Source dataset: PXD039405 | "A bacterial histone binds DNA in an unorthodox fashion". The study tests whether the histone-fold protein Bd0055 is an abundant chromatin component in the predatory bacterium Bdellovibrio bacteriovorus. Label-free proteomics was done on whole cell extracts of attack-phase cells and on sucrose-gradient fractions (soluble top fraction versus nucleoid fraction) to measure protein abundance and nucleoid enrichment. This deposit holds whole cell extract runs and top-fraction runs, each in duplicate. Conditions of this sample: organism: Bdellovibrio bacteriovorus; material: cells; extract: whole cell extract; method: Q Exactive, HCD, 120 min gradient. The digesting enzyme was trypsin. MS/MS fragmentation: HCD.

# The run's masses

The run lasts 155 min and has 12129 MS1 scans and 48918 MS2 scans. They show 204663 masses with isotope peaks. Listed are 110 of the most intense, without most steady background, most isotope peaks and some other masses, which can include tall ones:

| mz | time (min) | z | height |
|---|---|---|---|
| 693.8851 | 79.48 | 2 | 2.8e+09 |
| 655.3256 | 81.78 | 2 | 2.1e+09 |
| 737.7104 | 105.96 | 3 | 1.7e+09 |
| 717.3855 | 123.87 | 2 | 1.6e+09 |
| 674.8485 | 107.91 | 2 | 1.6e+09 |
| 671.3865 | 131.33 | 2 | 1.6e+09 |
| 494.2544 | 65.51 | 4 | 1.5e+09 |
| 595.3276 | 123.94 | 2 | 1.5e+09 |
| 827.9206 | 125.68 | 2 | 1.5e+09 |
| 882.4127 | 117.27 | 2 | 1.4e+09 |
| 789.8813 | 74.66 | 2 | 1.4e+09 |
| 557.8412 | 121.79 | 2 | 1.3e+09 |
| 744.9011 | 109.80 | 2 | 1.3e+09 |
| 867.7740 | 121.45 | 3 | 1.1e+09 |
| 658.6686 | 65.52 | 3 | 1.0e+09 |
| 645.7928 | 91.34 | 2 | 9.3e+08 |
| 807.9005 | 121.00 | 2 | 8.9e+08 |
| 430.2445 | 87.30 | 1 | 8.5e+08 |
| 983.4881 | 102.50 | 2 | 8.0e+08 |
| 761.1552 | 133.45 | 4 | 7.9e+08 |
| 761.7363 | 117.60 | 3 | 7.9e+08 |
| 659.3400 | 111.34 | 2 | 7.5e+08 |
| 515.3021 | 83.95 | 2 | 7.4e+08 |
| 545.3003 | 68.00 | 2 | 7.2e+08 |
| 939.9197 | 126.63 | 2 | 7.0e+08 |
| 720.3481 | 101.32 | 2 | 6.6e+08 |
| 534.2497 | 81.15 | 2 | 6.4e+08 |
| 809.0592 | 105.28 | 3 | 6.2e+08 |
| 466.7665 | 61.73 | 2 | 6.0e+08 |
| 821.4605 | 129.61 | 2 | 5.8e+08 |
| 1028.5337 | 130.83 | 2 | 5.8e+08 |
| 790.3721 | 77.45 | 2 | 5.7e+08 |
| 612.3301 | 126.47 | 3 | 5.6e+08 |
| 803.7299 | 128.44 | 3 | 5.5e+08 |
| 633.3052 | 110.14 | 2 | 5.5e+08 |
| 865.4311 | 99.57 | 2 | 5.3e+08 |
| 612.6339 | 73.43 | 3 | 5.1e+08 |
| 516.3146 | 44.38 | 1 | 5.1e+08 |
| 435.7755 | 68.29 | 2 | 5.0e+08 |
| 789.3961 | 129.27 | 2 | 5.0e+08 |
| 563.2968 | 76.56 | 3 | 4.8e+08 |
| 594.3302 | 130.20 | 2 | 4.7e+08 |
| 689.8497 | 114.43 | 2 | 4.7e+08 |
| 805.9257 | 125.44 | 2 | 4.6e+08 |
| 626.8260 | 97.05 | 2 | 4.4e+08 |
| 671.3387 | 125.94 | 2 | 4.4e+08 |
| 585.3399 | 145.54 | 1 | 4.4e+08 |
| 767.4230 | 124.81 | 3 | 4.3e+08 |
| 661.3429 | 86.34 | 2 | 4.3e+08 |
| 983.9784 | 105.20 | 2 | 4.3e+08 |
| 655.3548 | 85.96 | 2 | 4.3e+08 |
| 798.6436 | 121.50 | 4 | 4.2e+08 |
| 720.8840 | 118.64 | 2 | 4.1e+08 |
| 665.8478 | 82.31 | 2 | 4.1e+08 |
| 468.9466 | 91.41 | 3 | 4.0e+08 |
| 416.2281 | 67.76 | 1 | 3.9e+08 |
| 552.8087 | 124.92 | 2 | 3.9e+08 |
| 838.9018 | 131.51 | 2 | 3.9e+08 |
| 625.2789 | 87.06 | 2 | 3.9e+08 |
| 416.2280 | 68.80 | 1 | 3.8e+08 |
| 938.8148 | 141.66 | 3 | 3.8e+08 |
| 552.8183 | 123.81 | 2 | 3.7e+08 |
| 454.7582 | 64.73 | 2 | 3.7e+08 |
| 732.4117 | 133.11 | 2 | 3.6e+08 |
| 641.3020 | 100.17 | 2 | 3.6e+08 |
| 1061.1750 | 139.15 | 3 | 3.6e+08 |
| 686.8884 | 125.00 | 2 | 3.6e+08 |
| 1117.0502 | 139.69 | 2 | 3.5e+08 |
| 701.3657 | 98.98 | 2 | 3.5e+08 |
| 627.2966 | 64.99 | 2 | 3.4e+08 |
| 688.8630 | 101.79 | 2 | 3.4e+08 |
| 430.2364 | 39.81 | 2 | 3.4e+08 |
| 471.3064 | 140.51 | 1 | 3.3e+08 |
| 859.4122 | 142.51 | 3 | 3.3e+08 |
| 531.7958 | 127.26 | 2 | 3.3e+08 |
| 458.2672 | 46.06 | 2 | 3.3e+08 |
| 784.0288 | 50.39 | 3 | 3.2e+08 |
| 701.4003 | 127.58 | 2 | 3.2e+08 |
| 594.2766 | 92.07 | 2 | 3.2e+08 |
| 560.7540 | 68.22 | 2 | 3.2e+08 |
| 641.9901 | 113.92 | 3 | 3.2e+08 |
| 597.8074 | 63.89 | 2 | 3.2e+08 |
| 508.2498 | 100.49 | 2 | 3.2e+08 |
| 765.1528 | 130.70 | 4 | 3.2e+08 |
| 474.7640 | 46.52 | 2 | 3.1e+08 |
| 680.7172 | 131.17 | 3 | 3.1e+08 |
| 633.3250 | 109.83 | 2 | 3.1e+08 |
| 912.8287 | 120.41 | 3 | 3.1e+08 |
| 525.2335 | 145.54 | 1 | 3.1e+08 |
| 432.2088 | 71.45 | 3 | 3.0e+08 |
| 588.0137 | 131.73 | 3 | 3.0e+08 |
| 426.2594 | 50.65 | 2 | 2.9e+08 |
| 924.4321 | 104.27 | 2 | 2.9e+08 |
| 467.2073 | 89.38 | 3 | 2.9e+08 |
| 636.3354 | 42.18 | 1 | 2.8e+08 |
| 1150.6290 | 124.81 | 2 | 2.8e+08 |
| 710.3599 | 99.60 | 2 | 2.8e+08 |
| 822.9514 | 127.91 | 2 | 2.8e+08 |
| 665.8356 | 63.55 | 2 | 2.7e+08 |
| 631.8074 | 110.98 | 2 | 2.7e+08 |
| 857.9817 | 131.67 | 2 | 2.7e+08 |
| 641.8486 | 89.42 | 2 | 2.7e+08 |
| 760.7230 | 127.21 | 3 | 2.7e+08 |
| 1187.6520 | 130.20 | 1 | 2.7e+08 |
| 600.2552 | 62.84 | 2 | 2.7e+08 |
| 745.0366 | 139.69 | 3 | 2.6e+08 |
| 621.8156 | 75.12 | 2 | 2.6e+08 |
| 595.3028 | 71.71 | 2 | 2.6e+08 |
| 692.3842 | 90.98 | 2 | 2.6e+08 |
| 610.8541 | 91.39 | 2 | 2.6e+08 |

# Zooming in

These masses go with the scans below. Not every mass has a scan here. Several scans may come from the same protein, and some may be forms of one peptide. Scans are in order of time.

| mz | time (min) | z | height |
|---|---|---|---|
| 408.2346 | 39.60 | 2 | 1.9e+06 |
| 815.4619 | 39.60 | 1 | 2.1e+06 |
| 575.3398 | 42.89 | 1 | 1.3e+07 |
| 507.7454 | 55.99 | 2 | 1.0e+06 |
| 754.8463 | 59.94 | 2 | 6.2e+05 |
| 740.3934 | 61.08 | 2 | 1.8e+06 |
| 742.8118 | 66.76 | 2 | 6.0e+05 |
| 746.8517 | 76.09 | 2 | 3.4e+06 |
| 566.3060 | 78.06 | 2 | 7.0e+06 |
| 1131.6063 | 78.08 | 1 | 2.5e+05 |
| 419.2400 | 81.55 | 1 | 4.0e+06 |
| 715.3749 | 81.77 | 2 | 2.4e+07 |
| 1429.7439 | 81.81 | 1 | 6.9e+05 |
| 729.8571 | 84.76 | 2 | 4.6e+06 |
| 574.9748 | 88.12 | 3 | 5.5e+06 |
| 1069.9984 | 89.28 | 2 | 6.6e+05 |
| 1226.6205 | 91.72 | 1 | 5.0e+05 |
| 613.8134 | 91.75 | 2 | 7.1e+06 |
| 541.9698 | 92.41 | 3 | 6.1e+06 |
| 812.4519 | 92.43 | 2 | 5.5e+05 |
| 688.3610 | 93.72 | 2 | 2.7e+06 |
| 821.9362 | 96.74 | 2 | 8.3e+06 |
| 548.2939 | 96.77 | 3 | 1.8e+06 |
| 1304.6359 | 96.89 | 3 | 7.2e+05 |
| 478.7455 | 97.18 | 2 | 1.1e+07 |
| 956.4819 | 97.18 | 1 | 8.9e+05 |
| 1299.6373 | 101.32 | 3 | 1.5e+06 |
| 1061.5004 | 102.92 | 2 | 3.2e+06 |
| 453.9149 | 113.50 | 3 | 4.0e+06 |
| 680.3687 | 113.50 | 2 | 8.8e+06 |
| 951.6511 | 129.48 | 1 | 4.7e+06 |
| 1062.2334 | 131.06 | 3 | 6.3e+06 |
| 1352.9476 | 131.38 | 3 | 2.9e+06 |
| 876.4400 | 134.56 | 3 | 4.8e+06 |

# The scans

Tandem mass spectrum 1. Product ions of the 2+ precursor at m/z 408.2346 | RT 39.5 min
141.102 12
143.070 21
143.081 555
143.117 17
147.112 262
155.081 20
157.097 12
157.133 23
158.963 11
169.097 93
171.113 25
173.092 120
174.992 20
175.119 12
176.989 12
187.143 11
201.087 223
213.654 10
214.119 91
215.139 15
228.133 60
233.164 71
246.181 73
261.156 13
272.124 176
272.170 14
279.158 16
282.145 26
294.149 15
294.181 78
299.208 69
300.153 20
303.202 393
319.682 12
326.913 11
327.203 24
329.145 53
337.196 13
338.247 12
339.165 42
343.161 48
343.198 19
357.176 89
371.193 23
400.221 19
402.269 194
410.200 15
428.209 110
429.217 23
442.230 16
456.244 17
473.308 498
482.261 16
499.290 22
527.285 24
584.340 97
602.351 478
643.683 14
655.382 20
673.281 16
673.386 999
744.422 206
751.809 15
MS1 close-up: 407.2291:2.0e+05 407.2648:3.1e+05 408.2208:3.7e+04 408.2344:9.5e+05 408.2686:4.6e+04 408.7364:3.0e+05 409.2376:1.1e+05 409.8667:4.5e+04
Fragment annotation: y1+ +K at 147.112, y2+ +V at 246.181, y3+ +G at 303.202, y4+ +V at 402.269, y5+ +A at 473.308, y6+ +E at 602.351, y7+ +A at 673.386, y7++ at 337.196, y8+ +A at 744.422, b2+ +AA at 143.081, b3+ +A at 214.119, b4+ +E at 343.161, y6-H2O+ at 584.340, y7-H2O+ at 655.382, internal AV-CO at 143.117, internal VG at 157.097, internal AV at 171.113, internal AE-CO at 173.092, internal AE at 201.087, internal AVG at 228.133, internal AAE at 272.124, internal EAV-H2O at 282.145, internal EAV at 300.153, internal AVGV at 327.203, internal EAVG at 357.176, internal AEAV at 371.193
Candidate: AAAEAVGVK (high)

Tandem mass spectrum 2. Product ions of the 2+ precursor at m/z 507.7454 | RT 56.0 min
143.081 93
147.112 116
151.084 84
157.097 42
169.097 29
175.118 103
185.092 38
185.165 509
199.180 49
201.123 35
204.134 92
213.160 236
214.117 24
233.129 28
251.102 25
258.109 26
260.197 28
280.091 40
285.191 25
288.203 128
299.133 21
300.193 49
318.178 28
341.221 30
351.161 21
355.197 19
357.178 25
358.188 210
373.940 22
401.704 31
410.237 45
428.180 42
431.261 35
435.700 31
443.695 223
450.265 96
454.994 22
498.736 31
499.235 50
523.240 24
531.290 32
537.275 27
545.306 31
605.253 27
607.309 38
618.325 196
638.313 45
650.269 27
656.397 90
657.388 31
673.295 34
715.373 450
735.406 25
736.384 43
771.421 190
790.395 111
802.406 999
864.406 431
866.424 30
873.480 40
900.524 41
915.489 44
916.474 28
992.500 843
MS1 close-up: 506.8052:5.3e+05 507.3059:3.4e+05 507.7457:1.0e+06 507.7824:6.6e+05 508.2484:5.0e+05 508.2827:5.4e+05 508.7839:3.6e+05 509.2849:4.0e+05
Fragment annotation: no ion series assigned
Candidate: not identified
Part of the spectrum fits: VISPSNEIR (2+, m/z 507.78): y1+ at 175.118, b2+ at 213.160, y2+ at 288.203, b3+ at 300.193, y4+ at 531.290, y5+ at 618.325, y6+ at 715.373, y7+ at 802.406, y8+ at 915.489

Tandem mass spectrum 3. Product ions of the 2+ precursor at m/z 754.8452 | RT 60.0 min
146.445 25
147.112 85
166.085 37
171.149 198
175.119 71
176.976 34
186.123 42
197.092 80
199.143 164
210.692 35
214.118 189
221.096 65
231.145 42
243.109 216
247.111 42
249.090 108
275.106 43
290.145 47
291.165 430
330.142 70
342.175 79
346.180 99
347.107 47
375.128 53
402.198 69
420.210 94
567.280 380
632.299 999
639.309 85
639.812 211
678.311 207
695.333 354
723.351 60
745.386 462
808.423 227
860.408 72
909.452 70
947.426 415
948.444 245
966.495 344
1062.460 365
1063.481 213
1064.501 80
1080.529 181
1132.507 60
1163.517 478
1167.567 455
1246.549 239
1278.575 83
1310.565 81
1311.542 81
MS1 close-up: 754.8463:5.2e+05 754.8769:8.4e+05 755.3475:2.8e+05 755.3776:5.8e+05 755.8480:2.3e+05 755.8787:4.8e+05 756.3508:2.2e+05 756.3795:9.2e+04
Fragment annotation: y1+ +R at 175.119, y2+ +D at 290.145, y6+ at 632.299, y7+ +L at 745.386, y8+ +D at 860.408, y10+ +DS at 1062.460, y11+ +T at 1163.517, y12+ +M(ox) at 1310.565, b2+ +VV at 199.143, b3+ +M(ox) at 346.180, b11+ at 1132.507, y12-CH4SO+ at 1246.549, a2+ at 171.149
Candidate: VVM(ox)TDSDLPTGSDR (high)

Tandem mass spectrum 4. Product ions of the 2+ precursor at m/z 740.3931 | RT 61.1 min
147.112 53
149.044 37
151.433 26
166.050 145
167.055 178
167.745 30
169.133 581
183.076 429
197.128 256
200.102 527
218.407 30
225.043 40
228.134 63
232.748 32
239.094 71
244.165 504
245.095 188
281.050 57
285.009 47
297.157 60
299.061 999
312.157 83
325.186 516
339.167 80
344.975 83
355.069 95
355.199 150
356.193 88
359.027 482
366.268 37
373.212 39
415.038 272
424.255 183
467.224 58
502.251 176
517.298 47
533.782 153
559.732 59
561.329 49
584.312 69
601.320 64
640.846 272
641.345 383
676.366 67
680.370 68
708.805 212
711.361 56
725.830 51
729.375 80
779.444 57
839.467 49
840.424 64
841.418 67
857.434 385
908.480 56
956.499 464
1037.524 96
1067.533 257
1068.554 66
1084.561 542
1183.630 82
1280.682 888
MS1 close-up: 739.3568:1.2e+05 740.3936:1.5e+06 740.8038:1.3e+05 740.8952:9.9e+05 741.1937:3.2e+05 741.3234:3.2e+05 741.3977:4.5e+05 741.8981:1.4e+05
Fragment annotation: y1+ +K at 147.112, y2+ +P at 244.165, y3+ +E at 373.212, y4+ +E at 502.251, y5+ +V at 601.320, y6+ +Q at 729.375, y7+ +Q at 857.434, y8+ +V at 956.499, y9+ +Q at 1084.561, y10+ +V at 1183.630, y11+ +P at 1280.682, y11++ at 640.846, b2+ +AQ at 200.102, b3+ +P at 297.157, y3-H2O+ at 355.199, y6-H2O+ at 711.361, y9-NH3+ at 1067.533, y9-H2O++ at 533.782, b2-NH3+ at 183.076, internal PV-CO at 169.133, internal PV at 197.128, internal VQ at 228.134, internal QPV at 325.186, internal QVQ at 356.193, internal PVQV at 424.255, internal PVQVQQ at 680.370, y11++ iso1 at 641.345
Candidate: AQPVQVQQVEEPK (high)

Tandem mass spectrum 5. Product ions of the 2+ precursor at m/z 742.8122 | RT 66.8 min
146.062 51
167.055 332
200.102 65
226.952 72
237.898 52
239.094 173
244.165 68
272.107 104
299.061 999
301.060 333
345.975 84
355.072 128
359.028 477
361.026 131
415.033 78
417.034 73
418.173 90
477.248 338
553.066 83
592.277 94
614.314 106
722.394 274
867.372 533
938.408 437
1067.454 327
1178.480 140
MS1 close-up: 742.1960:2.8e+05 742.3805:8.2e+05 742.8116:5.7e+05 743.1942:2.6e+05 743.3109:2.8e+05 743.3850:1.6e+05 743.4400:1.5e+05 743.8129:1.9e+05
Fragment annotation: y4+ at 477.248, y5+ +D at 592.277, y8+ +GSM at 867.372, y9+ +A at 938.408, y10+ +E at 1067.454, b4+ at 418.173, y11-NH3+ at 1178.480, b3-H2O+ at 272.107
Candidate: MSAQEAGSMDGC(cam)LK (fairly high)

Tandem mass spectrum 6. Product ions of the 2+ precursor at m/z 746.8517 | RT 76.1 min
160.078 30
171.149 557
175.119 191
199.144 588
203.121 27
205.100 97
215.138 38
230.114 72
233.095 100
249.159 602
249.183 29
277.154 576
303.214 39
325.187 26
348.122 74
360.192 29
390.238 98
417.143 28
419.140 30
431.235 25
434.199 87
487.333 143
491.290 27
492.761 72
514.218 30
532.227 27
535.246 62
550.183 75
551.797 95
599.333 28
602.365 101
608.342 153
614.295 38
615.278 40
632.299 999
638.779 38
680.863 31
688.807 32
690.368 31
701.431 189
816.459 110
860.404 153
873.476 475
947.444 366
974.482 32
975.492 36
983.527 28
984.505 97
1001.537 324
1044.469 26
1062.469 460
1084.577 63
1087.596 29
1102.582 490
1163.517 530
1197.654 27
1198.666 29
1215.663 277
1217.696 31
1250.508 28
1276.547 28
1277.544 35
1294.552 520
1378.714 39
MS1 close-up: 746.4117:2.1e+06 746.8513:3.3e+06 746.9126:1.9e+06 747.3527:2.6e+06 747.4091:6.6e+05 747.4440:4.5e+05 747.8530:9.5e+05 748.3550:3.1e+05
Compared with scan 3, the neutral mass is about 15.99 Da lighter. Shared peaks include that scan's b2+, y1+, y6+, y8+, y10+ and y11+. Shifted by that mass: that scan's y12+ to 1294.552.
Fragment annotation: y1+ +R at 175.119, y4+ +GSD at 434.199, y5+ +T at 535.246, y6+ +P at 632.299, y8+ +DL at 860.404, y9+ +S at 947.444, y10+ +D at 1062.469, y11+ +T at 1163.517, y12+ +M at 1294.552, b2+ +VV at 199.144, b4+ +MT at 431.235, y12-H2O+ at 1276.547, y12-H2O++ at 638.779, y13-NH3++ at 688.807, b6-H2O+ at 615.278, a2+ at 171.149, internal MT-CO at 205.100, internal MT at 233.095, internal MTD at 348.122, internal TDSD at 419.140, y12-H2O+ iso1 at 1277.544
Candidate: VVMTDSDLPTGSDR (high)
Probably mixed in: IYLTQGDVDAIRK (2+, m/z 746.41): b2+ at 277.154, y2+ at 303.214, b3+ at 390.238, y4+ at 487.333, y5+ at 602.365, y6+ at 701.431, y7+ at 816.459, y8+ at 873.476, y9+ at 1001.537, y10+ at 1102.582, y11+ at 1215.663

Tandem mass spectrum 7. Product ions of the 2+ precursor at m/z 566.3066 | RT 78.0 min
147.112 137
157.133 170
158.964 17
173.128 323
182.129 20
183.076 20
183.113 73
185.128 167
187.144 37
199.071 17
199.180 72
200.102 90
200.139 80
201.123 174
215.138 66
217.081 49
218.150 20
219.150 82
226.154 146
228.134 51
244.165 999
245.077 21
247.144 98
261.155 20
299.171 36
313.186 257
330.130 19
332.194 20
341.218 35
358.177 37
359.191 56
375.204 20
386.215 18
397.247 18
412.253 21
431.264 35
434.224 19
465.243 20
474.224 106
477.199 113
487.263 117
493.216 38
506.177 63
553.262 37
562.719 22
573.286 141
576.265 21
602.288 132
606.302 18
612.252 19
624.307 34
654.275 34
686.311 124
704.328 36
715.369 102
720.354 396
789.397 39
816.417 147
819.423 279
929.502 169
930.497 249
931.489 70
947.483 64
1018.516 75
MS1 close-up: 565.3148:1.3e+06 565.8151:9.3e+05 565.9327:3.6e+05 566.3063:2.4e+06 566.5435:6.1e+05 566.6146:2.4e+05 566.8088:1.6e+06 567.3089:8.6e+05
Fragment annotation: y1+ +K at 147.112, y2+ +P at 244.165, y3+ +D at 359.191, y5+ +VD at 573.286, y6+ +F at 720.354, y7+ +V at 819.423, y8+ +Q at 947.483, y9+ +A at 1018.516, b2+ +LA at 185.128, b3+ +Q at 313.186, b4+ +V at 412.253, y2-H2O+ at 226.154, y8-H2O++ at 465.243, a2+ at 157.133, internal AQ at 200.102, internal QV-CO at 200.139, internal VF-CO at 219.150, internal QV at 228.134, internal VF at 247.144, internal AQV at 299.171, internal VDD at 330.130, internal QVF at 375.204, internal FVDD at 477.199
Candidate: LAQVFVDDPK (high)

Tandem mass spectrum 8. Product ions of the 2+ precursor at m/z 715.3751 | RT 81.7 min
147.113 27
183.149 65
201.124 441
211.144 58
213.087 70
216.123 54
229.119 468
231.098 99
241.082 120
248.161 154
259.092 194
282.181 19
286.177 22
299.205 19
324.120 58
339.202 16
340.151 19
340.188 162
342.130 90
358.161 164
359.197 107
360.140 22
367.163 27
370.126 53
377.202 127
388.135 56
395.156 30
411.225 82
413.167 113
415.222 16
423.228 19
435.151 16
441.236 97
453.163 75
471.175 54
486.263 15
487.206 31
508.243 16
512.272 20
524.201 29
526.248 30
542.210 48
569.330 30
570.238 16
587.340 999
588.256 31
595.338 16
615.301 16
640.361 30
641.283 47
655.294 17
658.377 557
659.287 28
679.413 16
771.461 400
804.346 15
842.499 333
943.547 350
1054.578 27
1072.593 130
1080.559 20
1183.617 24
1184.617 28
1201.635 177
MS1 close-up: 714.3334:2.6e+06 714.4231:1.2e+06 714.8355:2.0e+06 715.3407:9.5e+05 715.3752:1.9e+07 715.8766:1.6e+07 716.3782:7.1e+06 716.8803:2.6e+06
Fragment annotation: y1+ +K at 147.113, y2+ +T at 248.161, y3+ +E at 377.202, y5+ +PI at 587.340, y6+ +A at 658.377, y7+ +L at 771.461, y8+ +A at 842.499, y9+ +T at 943.547, y10+ +E at 1072.593, y11+ +E at 1201.635, b2+ +VE at 229.119, b3+ +E at 358.161, b4+ +E at 487.206, b5+ +T at 588.256, b6+ +A at 659.287, y5-H2O+ at 569.330, y6-H2O+ at 640.361, y10-H2O+ at 1054.578, y11-H2O+ at 1183.617, b3-H2O+ at 340.151, b5-H2O+ at 570.238, b6-H2O+ at 641.283, a2+ at 201.124, internal PI-CO at 183.149, internal PI at 211.144, internal ET-H2O at 213.087, internal ET at 231.098, internal EE-H2O at 241.082, internal EE at 259.092, internal LAP at 282.181, internal TAL at 286.177, internal PIE at 340.188, internal EET-H2O at 342.130, internal EET at 360.140, internal EEE-H2O at 370.126, internal EEE at 388.135, internal APIE at 411.225, internal ETAL at 415.222, internal PIET at 441.236, y11-H2O+ iso1 at 1184.617
Candidate: VEEETALAPIETK (high)

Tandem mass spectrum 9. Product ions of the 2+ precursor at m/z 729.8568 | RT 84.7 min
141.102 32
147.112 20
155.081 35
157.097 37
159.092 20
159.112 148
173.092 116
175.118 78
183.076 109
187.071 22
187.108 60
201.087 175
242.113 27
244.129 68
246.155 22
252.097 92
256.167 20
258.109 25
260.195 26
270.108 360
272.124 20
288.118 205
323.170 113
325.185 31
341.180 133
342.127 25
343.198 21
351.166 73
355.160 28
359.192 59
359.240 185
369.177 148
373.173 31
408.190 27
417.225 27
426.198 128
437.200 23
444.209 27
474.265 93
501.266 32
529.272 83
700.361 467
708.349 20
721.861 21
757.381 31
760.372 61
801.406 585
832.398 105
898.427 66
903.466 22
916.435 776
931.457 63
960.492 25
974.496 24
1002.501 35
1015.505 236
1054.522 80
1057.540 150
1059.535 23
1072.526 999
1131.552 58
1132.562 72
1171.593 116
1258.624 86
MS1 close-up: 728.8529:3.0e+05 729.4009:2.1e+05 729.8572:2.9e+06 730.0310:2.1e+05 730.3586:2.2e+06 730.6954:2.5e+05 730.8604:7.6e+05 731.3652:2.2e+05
Fragment annotation: y1+ +R at 175.118, y2+ +A at 246.155, y3+ +L at 359.240, y4+ +D at 474.265, y6+ +PE at 700.361, y7+ +T at 801.406, y8+ +D at 916.435, y9+ +V at 1015.505, y10+ +G at 1072.526, y11+ +V at 1171.593, y12+ +S at 1258.624, b2+ +EA at 201.087, b3+ +S at 288.118, b5+ +VG at 444.209, y8-H2O+ at 898.427, y10-H2O+ at 1054.522, b2-H2O+ at 183.076, b3-H2O+ at 270.108, b4-H2O+ at 369.177, b5-H2O+ at 426.198, a2+ at 173.092, internal VG at 157.097, internal SV-CO at 159.112, internal SV at 187.108, internal SVG at 244.129, internal VGV at 256.167, internal GVD at 272.124, internal PED at 342.127, internal SVGV at 343.198, internal GVDT at 373.173
Candidate: EASVGVDTPEDLAR (high)
Probably mixed in: NRIDEFGVAEPSISQQGANR (3+, m/z 730.03): y7+ at 760.372, b7+ at 832.398, b8+ at 931.457, b9+ at 1002.501, y10+ at 1057.540

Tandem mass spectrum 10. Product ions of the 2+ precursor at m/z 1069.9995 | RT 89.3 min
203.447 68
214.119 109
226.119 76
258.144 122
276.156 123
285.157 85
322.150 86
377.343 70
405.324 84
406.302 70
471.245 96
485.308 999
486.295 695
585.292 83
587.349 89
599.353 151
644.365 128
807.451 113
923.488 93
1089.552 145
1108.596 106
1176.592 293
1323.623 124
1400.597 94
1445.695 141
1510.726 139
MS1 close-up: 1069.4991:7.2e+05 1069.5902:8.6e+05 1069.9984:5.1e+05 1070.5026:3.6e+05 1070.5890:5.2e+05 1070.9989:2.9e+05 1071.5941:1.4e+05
Fragment annotation: y2+ +EK at 276.156, y4+ +PI at 486.295, y5+ +T at 587.349, y6+ +G at 644.365, y10+ at 1089.552, y11+ +S at 1176.592, y12+ +M(ox) at 1323.623, b2+ +VN at 214.119, b3+ +A at 285.157, y2-H2O+ at 258.144, internal PQ at 226.119
Candidate: VNAENTWM(ox)SGPQYGTPIEK as its M+1 isotope (high)

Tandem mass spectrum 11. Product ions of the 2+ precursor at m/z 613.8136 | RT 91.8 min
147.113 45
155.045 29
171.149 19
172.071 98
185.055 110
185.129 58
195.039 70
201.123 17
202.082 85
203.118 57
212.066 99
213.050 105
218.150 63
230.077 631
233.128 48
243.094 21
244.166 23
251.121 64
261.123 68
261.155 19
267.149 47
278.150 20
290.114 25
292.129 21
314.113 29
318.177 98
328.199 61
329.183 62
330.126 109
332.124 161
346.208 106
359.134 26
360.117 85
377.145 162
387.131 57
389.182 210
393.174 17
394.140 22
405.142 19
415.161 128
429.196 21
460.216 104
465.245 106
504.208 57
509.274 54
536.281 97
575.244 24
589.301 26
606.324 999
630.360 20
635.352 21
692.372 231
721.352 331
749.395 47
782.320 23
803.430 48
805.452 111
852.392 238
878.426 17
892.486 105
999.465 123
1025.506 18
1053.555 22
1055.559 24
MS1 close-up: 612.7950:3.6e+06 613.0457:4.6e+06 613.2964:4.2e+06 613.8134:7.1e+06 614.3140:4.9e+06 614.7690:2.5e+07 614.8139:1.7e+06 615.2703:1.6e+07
Fragment annotation: y1+ +K at 147.113, y2+ +N at 261.155, y3+ +G at 318.177, y4+ +F at 465.245, y5+ +A at 536.281, y6+ +V at 635.352, y7+ +G at 692.372, y8+ +L at 805.452, y9+ +S at 892.486, y10+ +Y at 1055.559, b2+ +GN at 172.071, b2-NH3+ at 155.045, b4-NH3+ at 405.142, b6-NH3+ at 575.244
Candidate: GNYSLGVAFGNK (high)
Probably mixed in: DNFMDPYQAK (2+, m/z 614.77): y2+ at 218.150, b2+ at 230.077, y3+ at 346.208, b3+ at 377.145, y4+ at 509.274, y5+ at 606.324, y6+ at 721.352, y7+ at 852.392, y8+ at 999.465

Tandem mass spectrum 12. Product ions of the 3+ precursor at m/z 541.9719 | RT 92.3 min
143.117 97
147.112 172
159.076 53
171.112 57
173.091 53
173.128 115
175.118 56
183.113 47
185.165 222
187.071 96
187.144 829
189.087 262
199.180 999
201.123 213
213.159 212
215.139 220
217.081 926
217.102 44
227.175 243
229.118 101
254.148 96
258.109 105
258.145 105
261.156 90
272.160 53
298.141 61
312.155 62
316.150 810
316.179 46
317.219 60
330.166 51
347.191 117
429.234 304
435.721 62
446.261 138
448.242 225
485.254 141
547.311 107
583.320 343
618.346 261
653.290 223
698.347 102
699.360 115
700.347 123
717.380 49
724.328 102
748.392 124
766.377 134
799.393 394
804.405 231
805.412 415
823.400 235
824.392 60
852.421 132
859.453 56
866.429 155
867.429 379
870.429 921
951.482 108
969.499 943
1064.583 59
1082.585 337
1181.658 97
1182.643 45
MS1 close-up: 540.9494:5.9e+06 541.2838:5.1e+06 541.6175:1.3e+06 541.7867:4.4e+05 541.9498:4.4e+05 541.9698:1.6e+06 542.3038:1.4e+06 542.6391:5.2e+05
Fragment annotation: y1+ +K at 147.112, y3+ +GI at 317.219, y4+ +E at 446.261, y5+ +H at 583.320, y6+ +D at 698.347, y7+ +T at 799.393, y8+ +A at 870.429, y8++ at 435.721, y9+ +V at 969.499, y9++ at 485.254, y10+ +I at 1082.585, y11+ +V at 1181.658, y13++ +SE at 699.360, b2+ +LL at 227.175, y4-NH3+ at 429.234, y8-H2O+ at 852.421, y9-H2O+ at 951.482, y10-H2O+ at 1064.583, a2+ at 199.180, internal EG-CO at 159.076, internal AT at 173.091, internal LS-CO at 173.128, internal LS-H2O at 183.113, internal VI-CO at 185.165, internal EG at 187.071, internal SE-CO at 189.087, internal LS at 201.123, internal VI at 213.159, internal SE at 217.081, internal EV at 229.118, internal SEV-H2O at 298.141, internal LSE-H2O at 312.155, internal SEV at 316.150, internal LSE at 330.166
Candidate: LLSEVIVATDHEGIK (high)
Probably mixed in: IGTVTMNVGEAVTAEK (3+, m/z 540.62): b2+ at 171.112, b3+ at 272.160, y3+ at 347.191, y4+ at 448.242, y5+ at 547.311, y6+ at 618.346, y8+ at 804.405

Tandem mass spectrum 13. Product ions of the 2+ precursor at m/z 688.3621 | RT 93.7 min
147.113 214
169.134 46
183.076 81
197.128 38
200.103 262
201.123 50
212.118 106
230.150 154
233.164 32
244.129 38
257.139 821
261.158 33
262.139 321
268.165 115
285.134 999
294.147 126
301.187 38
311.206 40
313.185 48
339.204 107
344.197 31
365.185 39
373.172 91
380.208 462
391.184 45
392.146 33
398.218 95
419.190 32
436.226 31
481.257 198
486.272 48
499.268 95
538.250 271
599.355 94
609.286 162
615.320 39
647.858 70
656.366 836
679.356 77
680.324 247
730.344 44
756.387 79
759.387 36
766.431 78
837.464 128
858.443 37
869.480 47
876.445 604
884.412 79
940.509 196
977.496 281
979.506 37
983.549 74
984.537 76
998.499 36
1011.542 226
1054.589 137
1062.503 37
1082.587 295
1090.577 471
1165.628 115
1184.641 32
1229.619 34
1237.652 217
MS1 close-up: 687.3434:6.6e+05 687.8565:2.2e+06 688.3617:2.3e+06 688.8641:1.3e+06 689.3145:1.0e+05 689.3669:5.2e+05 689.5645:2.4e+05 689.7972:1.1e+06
Fragment annotation: y1+ +K at 147.113, y2+ +D at 262.139, y3+ +E at 391.184, y4+ +F at 538.250, y5+ +A at 609.286, y6+ +A at 680.324, y8+ +PV at 876.445, y9+ +T at 977.496, y10+ +L at 1090.577, y11+ +F at 1237.652, b2+ +HF at 285.134, b3+ +L at 398.218, b4+ +T at 499.268, b7+ +PVA at 766.431, b8+ +A at 837.464, b9+ +F at 984.537, y2-H2O+ at 244.129, y3-H2O+ at 373.172, y8-H2O+ at 858.443, b3-H2O+ at 380.208, b4-H2O+ at 481.257, a2+ at 257.139, internal PV-CO at 169.134, internal PV at 197.128, internal FL-CO at 233.164, internal FL at 261.158, internal PVA at 268.165, internal PVAA at 339.204, internal FED at 392.146, internal AAFE at 419.190, internal PVAAF at 486.272
Candidate: HFLTPVAAFEDK as its M+1 isotope (fairly high)

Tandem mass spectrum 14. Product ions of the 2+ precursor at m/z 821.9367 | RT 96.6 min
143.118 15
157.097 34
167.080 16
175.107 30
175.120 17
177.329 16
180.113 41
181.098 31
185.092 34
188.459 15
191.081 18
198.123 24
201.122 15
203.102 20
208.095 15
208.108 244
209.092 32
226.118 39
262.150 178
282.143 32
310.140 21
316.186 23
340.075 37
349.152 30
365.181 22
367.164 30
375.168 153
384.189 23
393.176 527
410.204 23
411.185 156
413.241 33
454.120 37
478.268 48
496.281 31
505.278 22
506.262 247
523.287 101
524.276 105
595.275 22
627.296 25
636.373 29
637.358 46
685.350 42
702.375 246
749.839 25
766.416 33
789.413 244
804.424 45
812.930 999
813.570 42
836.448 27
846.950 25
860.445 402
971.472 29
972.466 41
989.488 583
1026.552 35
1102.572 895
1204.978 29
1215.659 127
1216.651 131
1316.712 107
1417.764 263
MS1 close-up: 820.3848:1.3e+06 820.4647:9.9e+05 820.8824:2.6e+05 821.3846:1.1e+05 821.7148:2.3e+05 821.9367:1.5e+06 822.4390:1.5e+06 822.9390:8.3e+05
Fragment annotation: y1+ +R at 175.120, y2+ +S at 262.150, y6+ at 702.375, y7+ +S at 789.413, y8+ +A at 860.445, y9+ +E at 989.488, y10+ +I at 1102.572, y11+ +I at 1215.659, y12+ +T at 1316.712, y13+ +T at 1417.764, b2+ +QP at 226.118, y6-NH3+ at 685.350, y9-H2O+ at 971.472, y9-NH3+ at 972.466, b2-H2O+ at 208.108, b2-NH3+ at 209.092, b3-NH3+ at 310.140, b4-H2O+ at 410.204, b4-NH3+ at 411.185, b5-H2O+ at 523.287, b5-NH3+ at 524.276, b6-H2O+ at 636.373, b6-NH3+ at 637.358, b8-H2O+ at 836.448, a2+ at 198.123, parent-H2O++ at 812.930, internal SP-CO at 157.097, internal SP-H2O at 167.080, internal TT-CO at 175.107, internal SP at 185.092, internal TT at 203.102, internal TTI at 316.186, internal PTTI at 413.241
Candidate: QPTTIIEASPLTESR (high)

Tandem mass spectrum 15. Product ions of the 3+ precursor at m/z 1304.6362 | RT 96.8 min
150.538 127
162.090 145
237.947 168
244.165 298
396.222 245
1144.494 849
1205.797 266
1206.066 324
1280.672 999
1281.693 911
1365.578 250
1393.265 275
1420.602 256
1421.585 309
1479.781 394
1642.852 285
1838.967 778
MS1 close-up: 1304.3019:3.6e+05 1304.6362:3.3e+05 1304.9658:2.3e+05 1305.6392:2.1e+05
Fragment annotation: y2+ +PK at 244.165, y11+ at 1280.672, y13+ +AQ at 1479.781, y14+ +Y at 1642.852, y16+ +PV at 1838.967, b11+ at 1420.602, internal PQAV at 396.222
Candidate: FNQM(ox)NEQQQQQPQAVQQPVYAQPVQVQQVEEPK as its M+2 isotope (low)

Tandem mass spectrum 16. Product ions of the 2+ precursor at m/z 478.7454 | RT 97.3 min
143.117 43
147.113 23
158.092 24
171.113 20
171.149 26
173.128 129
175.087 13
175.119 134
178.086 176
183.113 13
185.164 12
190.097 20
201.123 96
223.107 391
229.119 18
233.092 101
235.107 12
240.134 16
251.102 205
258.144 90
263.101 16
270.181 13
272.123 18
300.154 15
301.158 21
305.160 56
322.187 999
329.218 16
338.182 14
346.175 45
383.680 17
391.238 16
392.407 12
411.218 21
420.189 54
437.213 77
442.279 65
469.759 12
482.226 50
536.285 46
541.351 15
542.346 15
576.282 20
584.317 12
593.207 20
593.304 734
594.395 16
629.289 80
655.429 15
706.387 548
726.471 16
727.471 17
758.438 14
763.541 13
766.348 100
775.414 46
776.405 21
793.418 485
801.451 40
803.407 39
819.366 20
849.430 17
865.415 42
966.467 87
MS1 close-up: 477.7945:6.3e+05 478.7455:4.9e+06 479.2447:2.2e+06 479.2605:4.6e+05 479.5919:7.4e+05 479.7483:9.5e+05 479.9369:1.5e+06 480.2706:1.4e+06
Fragment annotation: y1+ +R at 175.119, y2+ +F at 322.187, y3+ +D at 437.213, y4+ +V at 536.285, y5+ +G at 593.304, y6+ +L at 706.387, y7+ +S at 793.418, b2+ +YS at 251.102, y1-NH3+ at 158.092, y2-NH3+ at 305.160, y3-NH3+ at 420.189, y5-NH3+ at 576.282, y7-H2O+ at 775.414, b2-H2O+ at 233.092, b3-H2O+ at 346.175, a2+ at 223.107, internal LG-CO at 143.117, internal LG at 171.113, internal DF-CO at 235.107, internal DF at 263.101, internal LGV at 270.181, internal GVD at 272.123
Candidate: YSLGVDFR (high)
Probably mixed in: ISGLVTVHFGYDK (3+, m/z 479.26): y1+ at 147.113, b2+ at 201.123, b3+ at 258.144, y4+ at 482.226, y5+ at 629.289, y6+ at 766.348, y7+ at 865.415, y8+ at 966.467

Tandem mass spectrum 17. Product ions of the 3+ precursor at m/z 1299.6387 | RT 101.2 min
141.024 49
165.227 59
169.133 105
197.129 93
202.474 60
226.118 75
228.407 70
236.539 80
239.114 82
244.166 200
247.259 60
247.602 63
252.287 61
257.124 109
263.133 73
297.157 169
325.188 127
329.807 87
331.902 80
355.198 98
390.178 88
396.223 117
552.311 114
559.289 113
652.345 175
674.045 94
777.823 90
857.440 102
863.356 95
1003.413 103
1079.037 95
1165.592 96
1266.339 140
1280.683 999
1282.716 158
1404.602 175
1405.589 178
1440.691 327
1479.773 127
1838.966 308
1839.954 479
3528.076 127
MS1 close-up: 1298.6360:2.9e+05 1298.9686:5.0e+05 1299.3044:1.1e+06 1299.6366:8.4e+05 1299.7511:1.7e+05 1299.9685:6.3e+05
Fragment annotation: y2+ +PK at 244.166, y7+ at 857.440, y11+ at 1280.683, y13+ +AQ at 1479.773, y16+ +PVY at 1838.966, b3+ +FNQ at 390.178, b11+ at 1404.602, y3-H2O+ at 355.198, internal PQA at 297.157, internal QPV at 325.188, internal PQAV at 396.223, internal PVQVQ at 552.311, internal PVYAQ at 559.289, internal PQAVQQ at 652.345, y16+ iso1 at 1839.954
Candidate: FNQMNEQQQQQPQAVQQPVYAQPVQVQQVEEPK as its M+3 isotope (low)

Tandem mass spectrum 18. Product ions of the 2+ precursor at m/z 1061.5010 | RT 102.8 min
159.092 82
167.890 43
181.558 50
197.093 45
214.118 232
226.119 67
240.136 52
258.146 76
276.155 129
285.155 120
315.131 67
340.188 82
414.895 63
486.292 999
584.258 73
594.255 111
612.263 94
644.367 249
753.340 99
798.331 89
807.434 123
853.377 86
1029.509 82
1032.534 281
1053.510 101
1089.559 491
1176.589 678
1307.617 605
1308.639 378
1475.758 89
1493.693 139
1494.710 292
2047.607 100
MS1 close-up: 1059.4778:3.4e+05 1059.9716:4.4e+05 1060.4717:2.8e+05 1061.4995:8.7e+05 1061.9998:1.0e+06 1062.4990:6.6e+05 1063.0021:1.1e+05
Fragment annotation: y2+ +EK at 276.155, y4+ +PI at 486.292, y6+ +GT at 644.367, y7+ +Y at 807.434, y9+ +PQ at 1032.534, y10+ +G at 1089.559, y11+ +S at 1176.589, y12+ +M at 1307.617, y13+ +W at 1493.693, b2+ +VN at 214.118, b3+ +A at 285.155, y2-H2O+ at 258.146, b2-NH3+ at 197.093, b6-NH3+ at 612.263, b7-NH3+ at 798.331, internal PQ at 226.119, internal NAE at 315.131, internal PIE at 340.188, imm. W at 159.092
Candidate: VNAENTWMSGPQYGTPIEK (high)

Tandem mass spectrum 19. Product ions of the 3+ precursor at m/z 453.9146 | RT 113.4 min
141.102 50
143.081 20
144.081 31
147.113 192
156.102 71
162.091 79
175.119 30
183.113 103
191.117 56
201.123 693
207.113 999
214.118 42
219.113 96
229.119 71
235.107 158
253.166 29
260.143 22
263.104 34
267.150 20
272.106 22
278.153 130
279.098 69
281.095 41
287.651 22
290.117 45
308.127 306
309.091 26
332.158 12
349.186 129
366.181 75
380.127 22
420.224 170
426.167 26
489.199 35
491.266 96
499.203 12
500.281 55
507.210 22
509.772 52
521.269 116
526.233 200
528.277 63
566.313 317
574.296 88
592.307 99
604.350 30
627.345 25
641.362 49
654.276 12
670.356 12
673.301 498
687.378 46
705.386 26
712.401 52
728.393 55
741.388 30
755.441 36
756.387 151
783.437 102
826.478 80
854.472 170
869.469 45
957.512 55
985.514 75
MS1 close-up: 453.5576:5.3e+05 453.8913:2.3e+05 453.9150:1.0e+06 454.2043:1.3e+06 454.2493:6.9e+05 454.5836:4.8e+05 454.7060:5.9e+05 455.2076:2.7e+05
Fragment annotation: y1+ +K at 147.113, y2+ +M at 278.153, y3+ +A at 349.186, y4+ +A at 420.224, y5+ +A at 491.266, y6+ +L at 604.350, y9++ +REE at 509.772, y10++ +I at 566.313, b2+ +DI at 229.119, b5+ +IRE at 627.345, b6+ +E at 756.387, b7+ +L at 869.469, y2-H2O+ at 260.143, a2+ at 201.123, a6+ at 728.393, internal AAA at 214.118, internal IREE at 528.277
Candidate: DIIREELAAAMK (high)

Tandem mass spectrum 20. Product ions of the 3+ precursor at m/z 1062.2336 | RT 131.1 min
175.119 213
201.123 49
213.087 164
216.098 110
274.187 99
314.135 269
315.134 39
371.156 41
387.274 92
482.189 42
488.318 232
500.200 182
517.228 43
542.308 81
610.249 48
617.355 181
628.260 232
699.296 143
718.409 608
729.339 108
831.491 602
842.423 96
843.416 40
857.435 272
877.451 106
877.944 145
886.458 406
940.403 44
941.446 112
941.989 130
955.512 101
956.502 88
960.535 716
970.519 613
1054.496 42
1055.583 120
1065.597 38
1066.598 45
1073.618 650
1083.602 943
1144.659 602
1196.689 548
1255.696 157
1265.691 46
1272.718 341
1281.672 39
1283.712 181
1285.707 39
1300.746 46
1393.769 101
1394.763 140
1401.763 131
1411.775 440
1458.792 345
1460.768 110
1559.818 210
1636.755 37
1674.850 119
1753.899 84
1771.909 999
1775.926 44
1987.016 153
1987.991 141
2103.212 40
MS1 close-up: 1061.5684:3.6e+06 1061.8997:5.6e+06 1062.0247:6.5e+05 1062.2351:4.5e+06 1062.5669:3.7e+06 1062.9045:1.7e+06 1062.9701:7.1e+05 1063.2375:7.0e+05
Fragment annotation: no ion series assigned
Candidate: unassigned

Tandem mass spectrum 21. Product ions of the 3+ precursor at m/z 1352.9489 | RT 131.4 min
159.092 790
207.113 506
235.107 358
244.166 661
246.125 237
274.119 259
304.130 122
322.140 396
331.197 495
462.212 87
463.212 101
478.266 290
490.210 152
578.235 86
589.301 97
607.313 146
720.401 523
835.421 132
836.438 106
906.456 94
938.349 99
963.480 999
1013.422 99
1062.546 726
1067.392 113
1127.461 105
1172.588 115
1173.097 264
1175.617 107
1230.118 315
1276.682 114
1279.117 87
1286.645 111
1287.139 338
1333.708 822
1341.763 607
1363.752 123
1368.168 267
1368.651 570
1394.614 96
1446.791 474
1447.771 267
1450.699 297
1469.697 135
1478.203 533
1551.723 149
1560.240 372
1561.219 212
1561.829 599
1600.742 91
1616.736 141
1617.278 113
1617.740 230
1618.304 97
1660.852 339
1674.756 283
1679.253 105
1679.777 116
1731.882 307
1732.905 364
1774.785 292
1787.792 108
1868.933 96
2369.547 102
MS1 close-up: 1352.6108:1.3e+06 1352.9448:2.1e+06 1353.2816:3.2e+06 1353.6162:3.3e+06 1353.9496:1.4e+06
Fragment annotation: y2+ +PK at 244.166, y3+ +S at 331.197, y4+ +F at 478.266, y5+ +E at 607.313, y6+ +L at 720.401, y7+ +D at 835.421, y8+ +A at 906.456, y9+ +G at 963.480, y10+ +V at 1062.546, y11+ +I at 1175.617, y12+ +T at 1276.682, y13+ +G at 1333.708, y14+ +I at 1446.791, y15+ +D at 1561.829, y16+ +V at 1660.852, y17+ +A at 1731.882, y25++ at 1286.645, y26++ +Y at 1368.168, y28++ +GY at 1478.203, y30++ +NY at 1616.736, y33++ +SND at 1774.785, b2+ +SF at 235.107, b3+ +S at 322.140, b8+ at 938.349, y5-H2O+ at 589.301, y28-NH3++ at 1469.697, b3-H2O+ at 304.130, b4-H2O+ at 490.210, a2+ at 207.113, internal SW-CO at 246.125, internal SW at 274.119, imm. W at 159.092, y25++ iso1 at 1287.139
Candidate: SFSWSNDNYGYYNDTTANSHAVDIGTIVGADLEFSPK as its M+1 isotope (fairly high); alternatively SFSWSNDNYGYYNDTTAN(deam)SHAVDIGTIVGADLEFSPK (very low)

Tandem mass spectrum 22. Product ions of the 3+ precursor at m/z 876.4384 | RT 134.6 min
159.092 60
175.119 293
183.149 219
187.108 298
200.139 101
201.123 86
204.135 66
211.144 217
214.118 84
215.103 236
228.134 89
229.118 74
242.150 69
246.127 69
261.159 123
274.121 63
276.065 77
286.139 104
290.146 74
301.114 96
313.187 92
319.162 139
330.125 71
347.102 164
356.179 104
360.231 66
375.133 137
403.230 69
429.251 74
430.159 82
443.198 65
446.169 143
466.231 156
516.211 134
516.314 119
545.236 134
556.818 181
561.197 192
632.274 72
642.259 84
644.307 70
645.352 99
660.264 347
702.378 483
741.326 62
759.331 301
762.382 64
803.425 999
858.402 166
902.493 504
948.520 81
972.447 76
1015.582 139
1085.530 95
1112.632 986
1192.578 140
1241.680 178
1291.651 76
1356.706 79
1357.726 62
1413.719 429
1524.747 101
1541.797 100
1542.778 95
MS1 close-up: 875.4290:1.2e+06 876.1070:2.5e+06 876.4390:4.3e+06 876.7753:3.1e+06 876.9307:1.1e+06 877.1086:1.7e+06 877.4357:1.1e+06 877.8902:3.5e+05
Fragment annotation: y1+ +R at 175.119, y2+ +D at 290.146, y3+ +I at 403.230, y4+ +L at 516.314, y5+ +E at 645.352, y6+ +G at 702.378, y7+ +T at 803.425, y8+ +V at 902.493, y9+ +L at 1015.582, y10+ +P at 1112.632, y10++ at 556.818, y11+ +E at 1241.680, y12+ +D at 1356.706, y13+ +G at 1413.719, b2+ +DV at 215.103, b3+ +A at 286.139, b4+ +C(cam) at 446.169, b5+ +D at 561.197, b6+ +V at 660.264, b7+ +V at 759.331, b8+ +V at 858.402, b9+ +N at 972.447, b10+ +I at 1085.530, y14-NH3+ at 1524.747, y14-H2O++ at 762.382, b6-H2O+ at 642.259, b7-H2O+ at 741.326, a2+ at 187.108, a6+ at 632.274, internal PL-CO at 183.149, internal NI-CO at 200.139, internal VT at 201.123, internal PL at 211.144, internal VN at 214.118, internal NI at 228.134, internal ID at 229.118, internal IQ at 242.150, internal C(cam)D at 276.065, internal QGD at 301.114, internal VVN at 313.187, internal AC(cam)D at 347.102, internal C(cam)DV at 375.133, internal QGDE at 430.159
Candidate: DVAC(cam)DVVVNIQGDEPLVTGELIDR as its M+1 isotope (high)

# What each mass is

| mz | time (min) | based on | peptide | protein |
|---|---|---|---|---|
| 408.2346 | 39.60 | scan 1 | AAAEAVGVK | kdsB |
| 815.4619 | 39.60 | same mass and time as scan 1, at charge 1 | AAAEAVGVK | kdsB |
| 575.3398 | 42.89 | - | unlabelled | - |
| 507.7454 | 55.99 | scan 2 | unlabelled | - |
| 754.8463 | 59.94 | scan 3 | VVM(ox)TDSDLPTGSDR | kdsB |
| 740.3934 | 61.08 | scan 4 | AQPVQVQQVEEPK | Outer membrane protein beta-barrel domain-containing protein (Q6MMT1) |
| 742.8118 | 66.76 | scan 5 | MSAQEAGSMDGC(cam)LK | kdsB |
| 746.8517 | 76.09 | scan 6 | VVMTDSDLPTGSDR | kdsB |
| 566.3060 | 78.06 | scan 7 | LAQVFVDDPK | kdsB |
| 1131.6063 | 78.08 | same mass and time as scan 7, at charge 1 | LAQVFVDDPK | kdsB |
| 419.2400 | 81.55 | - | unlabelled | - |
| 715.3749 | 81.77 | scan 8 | VEEETALAPIETK | Outer membrane protein beta-barrel domain-containing protein (Q6MMT1) |
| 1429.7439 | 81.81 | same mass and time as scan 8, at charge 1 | VEEETALAPIETK | Outer membrane protein beta-barrel domain-containing protein (Q6MMT1) |
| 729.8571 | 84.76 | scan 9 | EASVGVDTPEDLAR | kdsB |
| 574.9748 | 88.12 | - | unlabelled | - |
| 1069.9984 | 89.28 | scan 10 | VNAENTWM(ox)SGPQYGTPIEK as its M+1 isotope | Outer membrane protein beta-barrel domain-containing protein (Q6MMT1) |
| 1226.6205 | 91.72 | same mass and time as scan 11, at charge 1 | GNYSLGVAFGNK | Outer membrane protein beta-barrel domain-containing protein (Q6MMT1) |
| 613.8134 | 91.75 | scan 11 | GNYSLGVAFGNK | Outer membrane protein beta-barrel domain-containing protein (Q6MMT1) |
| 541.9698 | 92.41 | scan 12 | LLSEVIVATDHEGIK | kdsB |
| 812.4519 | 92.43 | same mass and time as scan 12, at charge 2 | LLSEVIVATDHEGIK | kdsB |
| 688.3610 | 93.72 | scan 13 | HFLTPVAAFEDK as its M+1 isotope | hmgA |
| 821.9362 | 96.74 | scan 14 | QPTTIIEASPLTESR | Outer membrane protein beta-barrel domain-containing protein (Q6MMT1) |
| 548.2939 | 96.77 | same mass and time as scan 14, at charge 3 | QPTTIIEASPLTESR | Outer membrane protein beta-barrel domain-containing protein (Q6MMT1) |
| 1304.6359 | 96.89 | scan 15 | FNQM(ox)NEQQQQQPQAVQQPVYAQPVQVQQVEEPK as its M+2 isotope (uncertain) | Outer membrane protein beta-barrel domain-containing protein (Q6MMT1), if the peptide is right |
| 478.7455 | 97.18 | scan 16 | YSLGVDFR | Outer membrane protein beta-barrel domain-containing protein (Q6MMT1) |
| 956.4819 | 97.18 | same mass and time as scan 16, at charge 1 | YSLGVDFR | Outer membrane protein beta-barrel domain-containing protein (Q6MMT1) |
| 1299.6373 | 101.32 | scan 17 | FNQMNEQQQQQPQAVQQPVYAQPVQVQQVEEPK as its M+3 isotope (uncertain) | Outer membrane protein beta-barrel domain-containing protein (Q6MMT1), if the peptide is right |
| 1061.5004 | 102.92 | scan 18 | VNAENTWMSGPQYGTPIEK | Outer membrane protein beta-barrel domain-containing protein (Q6MMT1) |
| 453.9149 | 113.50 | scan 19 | DIIREELAAAMK | Outer membrane protein beta-barrel domain-containing protein (Q6MMT1) |
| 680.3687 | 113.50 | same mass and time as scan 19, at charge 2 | DIIREELAAAMK | Outer membrane protein beta-barrel domain-containing protein (Q6MMT1) |
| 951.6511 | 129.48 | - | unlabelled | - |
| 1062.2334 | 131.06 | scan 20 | unlabelled | - |
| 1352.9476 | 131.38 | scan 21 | SFSWSNDNYGYYNDTTANSHAVDIGTIVGADLEFSPK as its M+1 isotope | Outer membrane protein beta-barrel domain-containing protein (Q6MMT1) |
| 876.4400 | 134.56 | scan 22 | DVAC(cam)DVVVNIQGDEPLVTGELIDR as its M+1 isotope | kdsB |

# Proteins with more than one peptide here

- Scans 1, 3, 5, 6, 7, 9, 12 and 22: 7 peptides of 3-deoxy-manno-octulosonate cytidylyltransferase (kdsB, Q6MPP1). These scans cover residues 42-79, 86-119, 163-176 and 224-237 of its 247 residues.
- Scans 4, 8, 10, 11, 14, 16, 18, 19 and 21: 8 peptides of Outer membrane protein beta-barrel domain-containing protein (Bd1542, Q6MMT1). These scans cover residues 83-97, 160-172, 177-201, 220-231, 313-357 and 366-384 of its 398 residues. Scans 15 and 17 may belong here too.